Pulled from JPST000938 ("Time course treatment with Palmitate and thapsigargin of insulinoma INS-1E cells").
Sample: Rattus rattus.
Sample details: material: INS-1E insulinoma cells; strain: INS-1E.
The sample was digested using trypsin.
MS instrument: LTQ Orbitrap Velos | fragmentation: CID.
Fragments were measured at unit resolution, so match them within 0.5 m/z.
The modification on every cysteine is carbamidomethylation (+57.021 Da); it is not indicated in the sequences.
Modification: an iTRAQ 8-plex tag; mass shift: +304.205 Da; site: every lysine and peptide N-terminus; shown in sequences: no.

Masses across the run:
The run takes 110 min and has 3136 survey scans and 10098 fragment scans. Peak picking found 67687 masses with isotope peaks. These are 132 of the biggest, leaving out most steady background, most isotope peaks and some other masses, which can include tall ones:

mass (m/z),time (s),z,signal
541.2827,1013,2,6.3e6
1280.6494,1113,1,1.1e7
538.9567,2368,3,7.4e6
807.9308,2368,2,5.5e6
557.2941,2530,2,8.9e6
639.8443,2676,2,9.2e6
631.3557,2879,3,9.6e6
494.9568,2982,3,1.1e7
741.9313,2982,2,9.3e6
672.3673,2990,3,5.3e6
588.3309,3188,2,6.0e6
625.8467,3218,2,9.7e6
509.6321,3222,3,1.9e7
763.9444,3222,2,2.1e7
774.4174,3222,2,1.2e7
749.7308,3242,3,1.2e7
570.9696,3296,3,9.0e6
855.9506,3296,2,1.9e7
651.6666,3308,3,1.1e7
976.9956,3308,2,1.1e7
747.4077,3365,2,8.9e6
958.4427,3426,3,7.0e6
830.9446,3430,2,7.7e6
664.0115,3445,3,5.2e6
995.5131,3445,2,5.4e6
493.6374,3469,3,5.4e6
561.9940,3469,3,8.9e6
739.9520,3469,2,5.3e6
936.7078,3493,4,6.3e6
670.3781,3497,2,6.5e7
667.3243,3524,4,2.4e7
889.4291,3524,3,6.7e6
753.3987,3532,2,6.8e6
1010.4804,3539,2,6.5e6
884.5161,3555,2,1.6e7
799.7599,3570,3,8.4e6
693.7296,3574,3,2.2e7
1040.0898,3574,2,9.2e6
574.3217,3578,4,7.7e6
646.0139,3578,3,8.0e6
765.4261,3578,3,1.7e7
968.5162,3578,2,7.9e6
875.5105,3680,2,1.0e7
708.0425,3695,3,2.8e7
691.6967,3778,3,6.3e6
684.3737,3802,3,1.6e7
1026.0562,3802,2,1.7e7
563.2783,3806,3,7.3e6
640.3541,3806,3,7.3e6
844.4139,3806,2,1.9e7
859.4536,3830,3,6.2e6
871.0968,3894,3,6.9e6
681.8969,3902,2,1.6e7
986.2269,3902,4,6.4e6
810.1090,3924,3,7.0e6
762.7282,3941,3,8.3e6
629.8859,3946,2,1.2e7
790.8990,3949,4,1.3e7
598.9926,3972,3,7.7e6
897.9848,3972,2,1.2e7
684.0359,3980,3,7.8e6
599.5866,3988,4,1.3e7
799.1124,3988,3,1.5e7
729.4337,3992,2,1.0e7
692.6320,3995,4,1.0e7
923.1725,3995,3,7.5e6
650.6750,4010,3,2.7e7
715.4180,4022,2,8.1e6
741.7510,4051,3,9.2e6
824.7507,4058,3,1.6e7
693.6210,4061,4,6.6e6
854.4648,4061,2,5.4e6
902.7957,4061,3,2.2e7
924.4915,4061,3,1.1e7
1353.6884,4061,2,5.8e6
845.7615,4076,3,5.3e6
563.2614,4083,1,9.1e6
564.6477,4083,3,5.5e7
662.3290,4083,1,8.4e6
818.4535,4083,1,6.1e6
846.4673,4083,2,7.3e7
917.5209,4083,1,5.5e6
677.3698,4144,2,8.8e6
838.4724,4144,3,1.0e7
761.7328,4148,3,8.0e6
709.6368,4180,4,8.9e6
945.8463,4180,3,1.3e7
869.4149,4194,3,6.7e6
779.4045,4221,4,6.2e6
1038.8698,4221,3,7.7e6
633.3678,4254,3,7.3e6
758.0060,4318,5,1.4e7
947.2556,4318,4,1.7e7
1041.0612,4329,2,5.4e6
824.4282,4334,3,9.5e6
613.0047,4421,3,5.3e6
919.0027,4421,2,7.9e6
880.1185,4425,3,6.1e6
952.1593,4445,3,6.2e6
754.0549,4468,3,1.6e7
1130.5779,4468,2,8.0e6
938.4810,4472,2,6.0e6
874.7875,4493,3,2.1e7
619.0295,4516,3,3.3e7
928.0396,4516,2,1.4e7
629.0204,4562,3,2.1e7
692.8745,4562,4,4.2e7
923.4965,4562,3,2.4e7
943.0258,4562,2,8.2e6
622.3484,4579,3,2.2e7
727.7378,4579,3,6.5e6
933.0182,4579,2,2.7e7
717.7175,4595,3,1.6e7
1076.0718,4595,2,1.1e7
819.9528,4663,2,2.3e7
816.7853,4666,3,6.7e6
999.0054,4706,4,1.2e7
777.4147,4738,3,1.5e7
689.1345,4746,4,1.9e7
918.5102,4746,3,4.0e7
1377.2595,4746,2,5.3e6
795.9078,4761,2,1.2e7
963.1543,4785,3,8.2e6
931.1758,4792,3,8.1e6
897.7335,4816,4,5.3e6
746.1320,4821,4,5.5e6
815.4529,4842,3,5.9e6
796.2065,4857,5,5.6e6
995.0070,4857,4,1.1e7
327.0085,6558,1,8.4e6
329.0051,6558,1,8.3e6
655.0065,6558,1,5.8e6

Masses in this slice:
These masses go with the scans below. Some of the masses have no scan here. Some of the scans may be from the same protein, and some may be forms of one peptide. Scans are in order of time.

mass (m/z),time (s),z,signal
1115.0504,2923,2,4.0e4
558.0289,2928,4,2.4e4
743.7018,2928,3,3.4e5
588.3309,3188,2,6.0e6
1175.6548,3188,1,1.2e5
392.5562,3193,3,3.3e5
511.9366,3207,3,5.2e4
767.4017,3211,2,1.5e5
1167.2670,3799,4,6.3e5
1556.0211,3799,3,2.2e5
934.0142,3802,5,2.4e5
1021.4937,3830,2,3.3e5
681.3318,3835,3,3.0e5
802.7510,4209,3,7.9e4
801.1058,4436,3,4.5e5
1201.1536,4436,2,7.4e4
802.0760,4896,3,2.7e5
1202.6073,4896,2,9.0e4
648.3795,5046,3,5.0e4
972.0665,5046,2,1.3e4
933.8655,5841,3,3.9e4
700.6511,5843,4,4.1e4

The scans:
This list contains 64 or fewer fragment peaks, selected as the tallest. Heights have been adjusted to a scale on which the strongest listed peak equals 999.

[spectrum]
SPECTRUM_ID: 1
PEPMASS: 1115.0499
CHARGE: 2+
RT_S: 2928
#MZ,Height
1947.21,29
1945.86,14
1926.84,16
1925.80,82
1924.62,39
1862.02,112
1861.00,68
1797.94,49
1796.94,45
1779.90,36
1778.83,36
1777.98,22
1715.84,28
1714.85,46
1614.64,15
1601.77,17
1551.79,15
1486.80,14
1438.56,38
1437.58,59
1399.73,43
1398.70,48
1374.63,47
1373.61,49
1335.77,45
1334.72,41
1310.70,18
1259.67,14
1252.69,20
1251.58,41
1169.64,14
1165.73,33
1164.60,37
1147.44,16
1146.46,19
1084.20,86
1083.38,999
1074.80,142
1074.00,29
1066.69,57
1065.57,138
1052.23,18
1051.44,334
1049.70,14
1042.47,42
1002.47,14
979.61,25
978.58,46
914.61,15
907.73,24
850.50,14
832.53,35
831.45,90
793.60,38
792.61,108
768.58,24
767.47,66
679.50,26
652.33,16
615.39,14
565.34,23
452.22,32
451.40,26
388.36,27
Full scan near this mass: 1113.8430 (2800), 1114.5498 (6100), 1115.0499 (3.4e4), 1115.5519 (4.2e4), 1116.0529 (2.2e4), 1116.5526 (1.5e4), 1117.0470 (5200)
Putative peptide: M[Oxidation]YTDM[Oxidation]SVSADLNNK
Estimated confidence: near certain, 99%
What each peak is: 451.40 [y1] | 565.34 [y2] | 679.50 [y3] | 792.61 [y4] | 907.73 [y5] | 1398.70 [y10] | 1777.98 [y13] | 452.22 [b1] | 615.39 [b2] | 831.45 [b4] | 1437.58 [b10] | 1778.83 [b13] | 1065.57 [y7 or b6] | 793.60 [y4 M+1] | 832.53 [b4 M+1] | 1399.73 [y10 M+1] | 1438.56 [b10 M+1] | 1779.90 [b13 M+1]

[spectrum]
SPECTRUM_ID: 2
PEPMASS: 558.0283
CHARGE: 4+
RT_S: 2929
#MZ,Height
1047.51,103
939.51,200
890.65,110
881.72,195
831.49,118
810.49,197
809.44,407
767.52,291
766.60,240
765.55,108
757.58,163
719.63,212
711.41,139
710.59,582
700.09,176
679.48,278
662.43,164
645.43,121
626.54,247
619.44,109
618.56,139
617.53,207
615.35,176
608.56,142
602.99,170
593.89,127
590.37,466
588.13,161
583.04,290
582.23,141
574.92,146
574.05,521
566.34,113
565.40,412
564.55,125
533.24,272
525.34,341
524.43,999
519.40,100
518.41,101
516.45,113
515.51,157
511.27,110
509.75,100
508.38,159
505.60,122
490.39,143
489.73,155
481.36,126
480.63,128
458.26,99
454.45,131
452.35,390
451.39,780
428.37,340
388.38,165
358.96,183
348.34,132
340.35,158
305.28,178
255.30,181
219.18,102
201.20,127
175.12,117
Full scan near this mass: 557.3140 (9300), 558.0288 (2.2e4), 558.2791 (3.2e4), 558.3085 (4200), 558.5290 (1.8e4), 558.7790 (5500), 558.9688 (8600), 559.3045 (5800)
The same neutral mass as scan 1, in a different charge state and at about the same time. Recurring here: scan 1's b2, b4, y1, y2 and y3.
Putative peptide: M[Oxidation]YTDM[Oxidation]SVSADLNNK
Estimated confidence: near certain, 99%
What each peak is: 451.39 [y1] | 565.40 [y2] | 679.48 [y3] | 340.35 [y3(2+)] | 454.45 [y5(2+)] | 700.09 [y10(2+)] | 757.58 [y11(2+)] | 615.35 [b2] | 831.49 [b4] | 719.63 [b10(2+)] | 1047.51 [b6-H2O] | 710.59 [b10-H2O(2+)] | 574.05 [b7-H2O(2+) or y8-H2O(2+)] | 583.04 [y8(2+) or b7(2+)] | 617.53 [b8-H2O(2+) or y9-H2O(2+)] | 626.54 [y9(2+) or b8(2+)] | 566.34 [y2 M+1]

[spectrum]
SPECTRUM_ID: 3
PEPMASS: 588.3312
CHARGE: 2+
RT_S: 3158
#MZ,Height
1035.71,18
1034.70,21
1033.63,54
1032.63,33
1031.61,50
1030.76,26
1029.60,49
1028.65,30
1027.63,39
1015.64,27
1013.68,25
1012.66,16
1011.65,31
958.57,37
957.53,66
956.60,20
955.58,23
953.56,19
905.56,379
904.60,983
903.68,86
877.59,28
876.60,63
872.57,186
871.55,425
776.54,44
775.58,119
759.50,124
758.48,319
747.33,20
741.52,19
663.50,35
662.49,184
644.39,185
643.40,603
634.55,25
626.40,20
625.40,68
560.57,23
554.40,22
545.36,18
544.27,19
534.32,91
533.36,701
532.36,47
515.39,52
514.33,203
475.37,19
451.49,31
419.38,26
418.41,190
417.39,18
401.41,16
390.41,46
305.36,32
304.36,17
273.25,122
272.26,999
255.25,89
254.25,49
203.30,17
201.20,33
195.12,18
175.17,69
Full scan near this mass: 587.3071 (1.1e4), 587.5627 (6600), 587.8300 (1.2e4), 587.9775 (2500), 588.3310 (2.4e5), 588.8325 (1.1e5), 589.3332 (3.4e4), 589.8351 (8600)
Putative peptide: IDELEPR
Estimated confidence: near certain, 99%
What each peak is: 175.17 [y1] | 272.26 [y2] | 514.33 [y4] | 643.40 [y5] | 758.48 [y6] | 418.41 [b1] | 533.36 [b2] | 662.49 [b3] | 775.58 [b4] | 904.60 [b5] | 254.25 [y2-H2O] | 255.25 [y2-NH3] | 625.40 [y5-H2O] | 390.41 [a1] | 634.55 [a3] | 876.60 [a5] | 419.38 [b1 M+1] | 534.32 [b2 M+1] | 663.50 [b3 M+1] | 759.50 [y6 M+1] | 776.54 [b4 M+1] | 905.56 [b5 M+1]

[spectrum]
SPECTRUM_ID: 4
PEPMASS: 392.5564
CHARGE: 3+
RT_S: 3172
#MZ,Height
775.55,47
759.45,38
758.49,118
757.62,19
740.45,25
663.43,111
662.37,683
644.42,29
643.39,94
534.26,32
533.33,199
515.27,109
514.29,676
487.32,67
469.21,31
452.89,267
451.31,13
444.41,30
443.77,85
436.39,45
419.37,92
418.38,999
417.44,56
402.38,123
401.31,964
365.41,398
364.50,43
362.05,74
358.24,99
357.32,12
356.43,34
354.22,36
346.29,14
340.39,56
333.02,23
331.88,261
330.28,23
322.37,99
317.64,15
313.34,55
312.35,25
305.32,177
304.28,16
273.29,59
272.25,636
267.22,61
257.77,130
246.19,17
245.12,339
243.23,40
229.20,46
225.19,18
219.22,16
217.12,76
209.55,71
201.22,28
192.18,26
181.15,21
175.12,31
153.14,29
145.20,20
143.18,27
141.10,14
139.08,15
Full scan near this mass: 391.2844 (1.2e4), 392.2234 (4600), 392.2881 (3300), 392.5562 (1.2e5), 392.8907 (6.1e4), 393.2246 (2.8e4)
Same neutral mass as scan 3, in a different charge state and at about the same time. The peaks in common include scan 3's b2, b3, b4, y1, y2, y4, y5 and y6.
Putative peptide: IDELEPR
Estimated confidence: near certain, 99%
What each peak is: 175.12 [y1] | 272.25 [y2] | 401.31 [y3] | 514.29 [y4] | 257.77 [y4(2+)] | 643.39 [y5] | 322.37 [y5(2+)] | 758.49 [y6] | 418.38 [b1] | 533.33 [b2] | 662.37 [b3] | 331.88 [b3(2+)] | 775.55 [b4] | 452.89 [b5(2+)] | 740.45 [y6-H2O] | 443.77 [b5-H2O(2+)] | 402.38 [y3 M+1] | 419.37 [b1 M+1] | 515.27 [y4 M+1] | 534.26 [b2 M+1] | 663.43 [b3 M+1] | 759.45 [y6 M+1]

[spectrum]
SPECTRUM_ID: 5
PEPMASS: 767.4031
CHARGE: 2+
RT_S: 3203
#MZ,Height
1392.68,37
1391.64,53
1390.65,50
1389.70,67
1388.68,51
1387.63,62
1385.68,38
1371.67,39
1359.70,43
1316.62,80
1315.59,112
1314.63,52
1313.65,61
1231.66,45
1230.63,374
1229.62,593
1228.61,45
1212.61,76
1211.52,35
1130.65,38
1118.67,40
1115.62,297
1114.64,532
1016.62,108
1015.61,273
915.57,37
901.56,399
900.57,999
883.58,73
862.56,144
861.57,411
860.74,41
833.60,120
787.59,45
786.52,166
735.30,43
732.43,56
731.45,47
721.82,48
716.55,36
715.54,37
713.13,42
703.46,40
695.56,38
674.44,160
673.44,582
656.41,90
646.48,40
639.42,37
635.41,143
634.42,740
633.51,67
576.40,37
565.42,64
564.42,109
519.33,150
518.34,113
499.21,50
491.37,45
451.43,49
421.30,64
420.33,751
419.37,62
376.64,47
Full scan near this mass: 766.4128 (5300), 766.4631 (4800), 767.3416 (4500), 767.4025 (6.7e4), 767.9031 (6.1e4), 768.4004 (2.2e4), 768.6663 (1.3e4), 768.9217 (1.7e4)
Putative peptide: DVDNLPCLQR
Estimated confidence: near certain, 99%
What each peak is: 576.40 [y4] | 673.44 [y5] | 786.52 [y6] | 900.57 [y7] | 1015.61 [y8] | 1114.64 [y9] | 420.33 [b1] | 519.33 [b2] | 634.42 [b3] | 861.57 [b5] | 1118.67 [b7] | 1359.70 [b9] | 656.41 [y5-NH3] | 883.58 [y7-NH3] | 731.45 [b4-NH3] | 491.37 [a2] | 833.60 [a5] | 421.30 [b1 M+1] | 635.41 [b3 M+1] | 674.44 [y5 M+1] | 787.59 [y6 M+1] | 862.56 [b5 M+1] | 901.56 [y7 M+1] | 1016.62 [y8 M+1] | 1115.62 [y9 M+1]

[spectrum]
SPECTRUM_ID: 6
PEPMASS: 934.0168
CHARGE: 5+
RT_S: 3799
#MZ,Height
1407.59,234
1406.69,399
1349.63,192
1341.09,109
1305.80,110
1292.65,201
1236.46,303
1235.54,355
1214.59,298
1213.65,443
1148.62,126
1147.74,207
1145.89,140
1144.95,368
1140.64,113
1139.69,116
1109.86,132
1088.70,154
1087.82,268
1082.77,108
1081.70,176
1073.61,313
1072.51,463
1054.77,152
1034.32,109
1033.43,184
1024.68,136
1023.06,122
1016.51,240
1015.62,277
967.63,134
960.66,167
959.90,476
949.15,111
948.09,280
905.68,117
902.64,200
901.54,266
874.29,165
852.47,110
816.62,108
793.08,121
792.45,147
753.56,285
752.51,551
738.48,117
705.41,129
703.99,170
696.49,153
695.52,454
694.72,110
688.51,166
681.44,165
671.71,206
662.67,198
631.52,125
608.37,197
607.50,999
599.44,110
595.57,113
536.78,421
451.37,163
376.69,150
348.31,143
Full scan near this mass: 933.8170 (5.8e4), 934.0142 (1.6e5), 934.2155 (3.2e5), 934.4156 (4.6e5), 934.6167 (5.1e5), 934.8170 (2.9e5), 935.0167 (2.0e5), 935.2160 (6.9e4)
Putative peptide: GFGDGYNGYGGGPGGNYGSGNYNDFGNYNQQPSNYGPM[Oxidation]K
Estimated confidence: near certain, 99%
What each peak is: 451.37 [y1] | 695.52 [y3] | 348.31 [y3(2+)] | 752.51 [y4] | 1213.65 [y8] | 607.50 [y8(2+)] | 792.45 [y11(2+)] | 1147.74 [y17(2+)] | 681.44 [b4] | 738.48 [b5] | 901.54 [b6] | 1015.62 [b7] | 1072.51 [b8] | 536.78 [b8(2+)] | 1235.54 [b9] | 1292.65 [b10] | 1349.63 [b11] | 1406.69 [b12] | 696.49 [y3 M+1] | 753.56 [y4 M+1] | 1073.61 [b8 M+1] | 1214.59 [y8 M+1] | 1236.46 [b9 M+1] | 1407.59 [b12 M+1]

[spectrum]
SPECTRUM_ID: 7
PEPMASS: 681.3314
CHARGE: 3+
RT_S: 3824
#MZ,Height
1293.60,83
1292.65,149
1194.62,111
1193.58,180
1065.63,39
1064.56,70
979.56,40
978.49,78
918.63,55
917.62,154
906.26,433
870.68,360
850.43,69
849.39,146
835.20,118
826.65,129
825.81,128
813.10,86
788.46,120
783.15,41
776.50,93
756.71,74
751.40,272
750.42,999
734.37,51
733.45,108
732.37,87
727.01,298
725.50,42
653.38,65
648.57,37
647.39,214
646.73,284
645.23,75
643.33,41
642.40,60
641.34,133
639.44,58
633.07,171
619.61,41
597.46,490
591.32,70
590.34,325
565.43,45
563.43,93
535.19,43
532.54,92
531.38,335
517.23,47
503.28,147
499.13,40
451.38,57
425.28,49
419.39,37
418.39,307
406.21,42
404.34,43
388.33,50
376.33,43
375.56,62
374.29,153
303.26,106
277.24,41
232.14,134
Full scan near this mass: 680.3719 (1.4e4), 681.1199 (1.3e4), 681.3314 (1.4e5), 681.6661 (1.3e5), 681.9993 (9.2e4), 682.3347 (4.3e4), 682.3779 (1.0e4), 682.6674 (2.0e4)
Putative peptide: IIQEEM[Oxidation]EVCSEAAGR
Estimated confidence: near certain, 99%
What each peak is: 232.14 [y2] | 303.26 [y3] | 374.29 [y4] | 503.28 [y5] | 590.34 [y6] | 750.42 [y7] | 849.39 [y8] | 425.28 [y8(2+)] | 978.49 [y9] | 563.43 [y10(2+)] | 813.10 [y14(2+)] | 418.39 [b1] | 531.38 [b2] | 788.46 [b4] | 917.62 [b5] | 1064.56 [b6] | 1193.58 [b7] | 597.46 [b7(2+)] | 1292.65 [b8] | 646.73 [b8(2+)] | 727.01 [b9(2+)] | 835.20 [b11(2+)] | 870.68 [b12(2+)] | 906.26 [b13(2+)] | 732.37 [y7-H2O] | 825.81 [b11-H2O(2+)] | 419.39 [b1 M+1] | 532.54 [b2 M+1] | 591.32 [y6 M+1] | 751.40 [y7 M+1] | 850.43 [y8 M+1] | 918.63 [b5 M+1] | 979.56 [y9 M+1] | 1065.63 [b6 M+1] | 1194.62 [b7 M+1] | 1293.60 [b8 M+1]

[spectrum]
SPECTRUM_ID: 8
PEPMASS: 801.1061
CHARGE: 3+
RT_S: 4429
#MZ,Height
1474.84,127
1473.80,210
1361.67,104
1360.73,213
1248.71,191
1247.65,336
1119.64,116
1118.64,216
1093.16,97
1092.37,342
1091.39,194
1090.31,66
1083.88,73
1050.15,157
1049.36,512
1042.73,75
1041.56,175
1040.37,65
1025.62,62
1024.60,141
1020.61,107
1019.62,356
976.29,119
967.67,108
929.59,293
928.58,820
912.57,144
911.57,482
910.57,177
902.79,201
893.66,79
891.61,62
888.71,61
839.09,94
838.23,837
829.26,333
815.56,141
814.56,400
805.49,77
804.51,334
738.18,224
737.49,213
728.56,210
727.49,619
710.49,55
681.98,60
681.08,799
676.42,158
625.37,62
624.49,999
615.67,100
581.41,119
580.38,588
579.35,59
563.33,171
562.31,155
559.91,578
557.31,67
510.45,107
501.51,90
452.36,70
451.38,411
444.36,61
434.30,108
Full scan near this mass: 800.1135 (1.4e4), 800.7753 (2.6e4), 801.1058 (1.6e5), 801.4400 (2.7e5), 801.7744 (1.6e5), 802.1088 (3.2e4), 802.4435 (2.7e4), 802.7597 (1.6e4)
Putative peptide: EELQSQVELLNSFEK
Estimated confidence: near certain, 99%
What each peak is: 451.38 [y1] | 580.38 [y2] | 727.49 [y3] | 814.56 [y4] | 928.58 [y5] | 1041.56 [y6] | 434.30 [b1] | 563.33 [b2] | 676.42 [b3] | 804.51 [b4] | 891.61 [b5] | 1019.62 [b6] | 510.45 [b6(2+)] | 1118.64 [b7] | 559.91 [b7(2+)] | 1247.65 [b8] | 624.49 [b8(2+)] | 1360.73 [b9] | 681.08 [b9(2+)] | 1473.80 [b10] | 737.49 [b10(2+)] | 838.23 [b12(2+)] | 911.57 [b13(2+)] | 976.29 [b14(2+)] | 562.31 [y2-H2O] | 710.49 [y3-NH3] | 910.57 [y5-H2O] | 1024.60 [y6-NH3] | 829.26 [b12-H2O(2+)] | 902.79 [b13-H2O(2+)] | 452.36 [y1 M+1] | 581.41 [y2 M+1] | 728.56 [y3 M+1] | 805.49 [b4 M+1] | 815.56 [y4 M+1] | 929.59 [y5 M+1] | 1020.61 [b6 M+1] | 1025.62 [y6-NH3 M+1] | 1042.73 [y6 M+1] | 1119.64 [b7 M+1] | 1248.71 [b8 M+1] | 1361.67 [b9 M+1] | 1474.84 [b10 M+1]

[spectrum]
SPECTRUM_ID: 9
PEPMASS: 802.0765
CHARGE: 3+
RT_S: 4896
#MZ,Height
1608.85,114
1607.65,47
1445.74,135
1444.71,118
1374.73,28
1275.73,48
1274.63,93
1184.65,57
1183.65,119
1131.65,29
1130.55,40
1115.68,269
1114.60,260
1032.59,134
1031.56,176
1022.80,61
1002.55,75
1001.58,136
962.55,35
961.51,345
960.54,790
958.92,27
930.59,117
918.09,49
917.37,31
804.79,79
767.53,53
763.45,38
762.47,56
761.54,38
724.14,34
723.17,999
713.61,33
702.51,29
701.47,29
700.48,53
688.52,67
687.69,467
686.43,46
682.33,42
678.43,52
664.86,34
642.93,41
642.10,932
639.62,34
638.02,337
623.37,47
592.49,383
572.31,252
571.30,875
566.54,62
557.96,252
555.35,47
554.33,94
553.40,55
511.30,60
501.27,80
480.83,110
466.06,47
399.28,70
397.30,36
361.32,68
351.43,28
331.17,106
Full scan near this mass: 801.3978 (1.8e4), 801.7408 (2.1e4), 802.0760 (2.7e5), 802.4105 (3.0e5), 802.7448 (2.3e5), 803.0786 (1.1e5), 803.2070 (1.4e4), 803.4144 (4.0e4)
Putative peptide: FSDIYALCVAYPEPLGER
Estimated confidence: near certain, 99%
What each peak is: 361.32 [y3] | 571.30 [y5] | 700.48 [y6] | 399.28 [y7(2+)] | 960.54 [y8] | 480.83 [y8(2+)] | 1031.56 [y9] | 1130.55 [y10] | 702.51 [y12(2+)] | 767.53 [b4] | 930.59 [b5] | 1001.58 [b6] | 1114.60 [b7] | 557.96 [b7(2+)] | 1274.63 [b8] | 638.02 [b8(2+)] | 687.69 [b9(2+)] | 1444.71 [b10] | 723.17 [b10(2+)] | 1115.68 [b17(2+)] | 553.40 [y5-H2O] | 554.33 [y5-NH3] | 682.33 [y6-H2O] | 678.43 [b9-H2O(2+)] | 511.30 [a2] | 572.31 [y5 M+1] | 701.47 [y6 M+1] | 961.51 [y8 M+1] | 1002.55 [b6 M+1] | 1032.59 [y9 M+1] | 1131.65 [y10 M+1] | 1275.73 [b8 M+1]

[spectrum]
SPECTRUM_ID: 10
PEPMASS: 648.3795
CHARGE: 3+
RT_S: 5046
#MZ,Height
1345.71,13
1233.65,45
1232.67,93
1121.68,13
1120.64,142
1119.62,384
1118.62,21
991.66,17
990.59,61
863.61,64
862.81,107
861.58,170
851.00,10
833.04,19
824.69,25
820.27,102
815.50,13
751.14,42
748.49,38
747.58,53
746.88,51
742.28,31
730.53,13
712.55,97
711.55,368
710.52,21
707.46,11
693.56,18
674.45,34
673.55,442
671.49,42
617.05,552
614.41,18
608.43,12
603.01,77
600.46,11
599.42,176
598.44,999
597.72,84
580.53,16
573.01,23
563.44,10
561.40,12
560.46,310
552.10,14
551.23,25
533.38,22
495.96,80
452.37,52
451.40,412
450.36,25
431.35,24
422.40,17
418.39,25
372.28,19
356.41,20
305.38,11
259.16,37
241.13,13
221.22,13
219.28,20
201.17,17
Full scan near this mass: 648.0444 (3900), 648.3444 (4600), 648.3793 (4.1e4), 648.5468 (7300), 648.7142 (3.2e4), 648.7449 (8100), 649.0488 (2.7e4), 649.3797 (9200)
Putative peptide: LDNTLEEIIFK
Estimated confidence: near certain, 99%
What each peak is: 451.40 [y1] | 598.44 [y2] | 711.55 [y3] | 824.69 [y4] | 418.39 [b1] | 533.38 [b2] | 748.49 [b4] | 861.58 [b5] | 431.35 [b5(2+)] | 990.59 [b6] | 495.96 [b6(2+)] | 1119.62 [b7] | 560.46 [b7(2+)] | 1232.67 [b8] | 617.05 [b8(2+)] | 673.55 [b9(2+)] | 746.88 [b10(2+)] | 452.37 [y1 M+1] | 599.42 [y2 M+1] | 712.55 [y3 M+1] | 991.66 [b6 M+1] | 1120.64 [b7 M+1] | 1233.65 [b8 M+1]

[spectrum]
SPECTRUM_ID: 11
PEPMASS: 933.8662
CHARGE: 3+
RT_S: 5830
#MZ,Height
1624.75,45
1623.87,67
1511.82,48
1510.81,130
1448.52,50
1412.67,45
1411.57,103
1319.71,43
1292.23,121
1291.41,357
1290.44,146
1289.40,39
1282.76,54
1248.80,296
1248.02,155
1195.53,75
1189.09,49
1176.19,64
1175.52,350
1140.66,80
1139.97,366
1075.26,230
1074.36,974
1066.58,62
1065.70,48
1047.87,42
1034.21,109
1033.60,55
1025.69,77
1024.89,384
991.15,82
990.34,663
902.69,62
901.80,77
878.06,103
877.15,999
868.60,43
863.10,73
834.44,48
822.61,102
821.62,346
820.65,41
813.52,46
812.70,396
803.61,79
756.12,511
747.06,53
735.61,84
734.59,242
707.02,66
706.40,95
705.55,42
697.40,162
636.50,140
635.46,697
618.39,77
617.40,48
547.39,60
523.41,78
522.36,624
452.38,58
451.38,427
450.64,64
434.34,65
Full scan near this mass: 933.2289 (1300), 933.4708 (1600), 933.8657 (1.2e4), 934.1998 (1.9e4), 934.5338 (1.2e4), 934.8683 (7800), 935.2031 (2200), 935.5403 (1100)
Putative peptide: EIASTLM[Oxidation]ESEVLEILSVLAK
Estimated confidence: near certain, 99%
What each peak is: 451.38 [y1] | 522.36 [y2] | 635.46 [y3] | 734.59 [y4] | 821.62 [y5] | 1047.87 [y7] | 547.39 [b2] | 618.39 [b3] | 705.55 [b4] | 1066.58 [b7] | 1195.53 [b8] | 1282.76 [b9] | 706.40 [b10(2+)] | 1510.81 [b11] | 756.12 [b11(2+)] | 1623.87 [b12] | 812.70 [b12(2+)] | 877.15 [b13(2+)] | 990.34 [b15(2+)] | 1033.60 [b16(2+)] | 1139.97 [b18(2+)] | 1175.52 [b19(2+)] | 617.40 [y3-H2O] | 697.40 [b10-H2O(2+)] | 747.06 [b11-H2O(2+)] | 1024.89 [b16-H2O(2+)] | 1074.36 [b17-H2O(2+)] | 452.38 [y1 M+1] | 523.41 [y2 M+1] | 636.50 [y3 M+1] | 735.61 [y4 M+1] | 822.61 [y5 M+1] | 1511.82 [b11 M+1] | 1624.75 [b12 M+1]

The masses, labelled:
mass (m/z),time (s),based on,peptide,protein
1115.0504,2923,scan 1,M[Oxidation]YTDM[Oxidation]SVSADLNNK,Cul2
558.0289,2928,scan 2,M[Oxidation]YTDM[Oxidation]SVSADLNNK,Cul2
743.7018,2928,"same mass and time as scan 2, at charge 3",M[Oxidation]YTDM[Oxidation]SVSADLNNK,Cul2
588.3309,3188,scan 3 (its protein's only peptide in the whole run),IDELEPR,Ganab (rests on one peptide)
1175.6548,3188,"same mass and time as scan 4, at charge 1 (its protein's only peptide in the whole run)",IDELEPR,Ganab (rests on one peptide)
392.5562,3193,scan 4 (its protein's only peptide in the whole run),IDELEPR,Ganab (rests on one peptide)
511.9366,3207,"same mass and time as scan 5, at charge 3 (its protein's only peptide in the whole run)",DVDNLPCLQR,Lrrc49 (rests on one peptide)
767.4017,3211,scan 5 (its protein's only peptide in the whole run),DVDNLPCLQR,Lrrc49 (rests on one peptide)
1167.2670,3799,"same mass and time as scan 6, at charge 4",GFGDGYNGYGGGPGGNYGSGNYNDFGNYNQQPSNYGPM[Oxidation]K,a variant or close relative of Hnrnpa2b1
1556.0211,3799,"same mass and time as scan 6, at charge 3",GFGDGYNGYGGGPGGNYGSGNYNDFGNYNQQPSNYGPM[Oxidation]K,a variant or close relative of Hnrnpa2b1
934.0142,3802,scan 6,GFGDGYNGYGGGPGGNYGSGNYNDFGNYNQQPSNYGPM[Oxidation]K,a variant or close relative of Hnrnpa2b1
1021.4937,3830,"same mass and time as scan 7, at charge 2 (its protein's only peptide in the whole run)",IIQEEM[Oxidation]EVCSEAAGR,Ptar1 (rests on one peptide)
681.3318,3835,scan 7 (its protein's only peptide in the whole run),IIQEEM[Oxidation]EVCSEAAGR,Ptar1 (rests on one peptide)
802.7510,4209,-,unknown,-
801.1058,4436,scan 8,EELQSQVELLNSFEK,Tpp2
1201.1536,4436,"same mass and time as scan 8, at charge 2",EELQSQVELLNSFEK,Tpp2
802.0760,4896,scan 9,FSDIYALCVAYPEPLGER,Cul2
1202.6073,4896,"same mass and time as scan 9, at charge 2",FSDIYALCVAYPEPLGER,Cul2
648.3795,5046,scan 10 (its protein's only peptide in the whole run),LDNTLEEIIFK,Pcgf5 (rests on one peptide)
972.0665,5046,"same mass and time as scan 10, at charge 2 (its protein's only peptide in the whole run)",LDNTLEEIIFK,Pcgf5 (rests on one peptide)
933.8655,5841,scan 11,EIASTLM[Oxidation]ESEVLEILSVLAK,Unc45a
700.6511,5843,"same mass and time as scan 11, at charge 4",EIASTLM[Oxidation]ESEVLEILSVLAK,Unc45a

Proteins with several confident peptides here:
- Scans 1, 2 and 9: 2 peptides of Cullin 2 (Cul2, D4A0H4, Rattus norvegicus). These scans cover residues 39-56 and 476-489 of its 745 residues.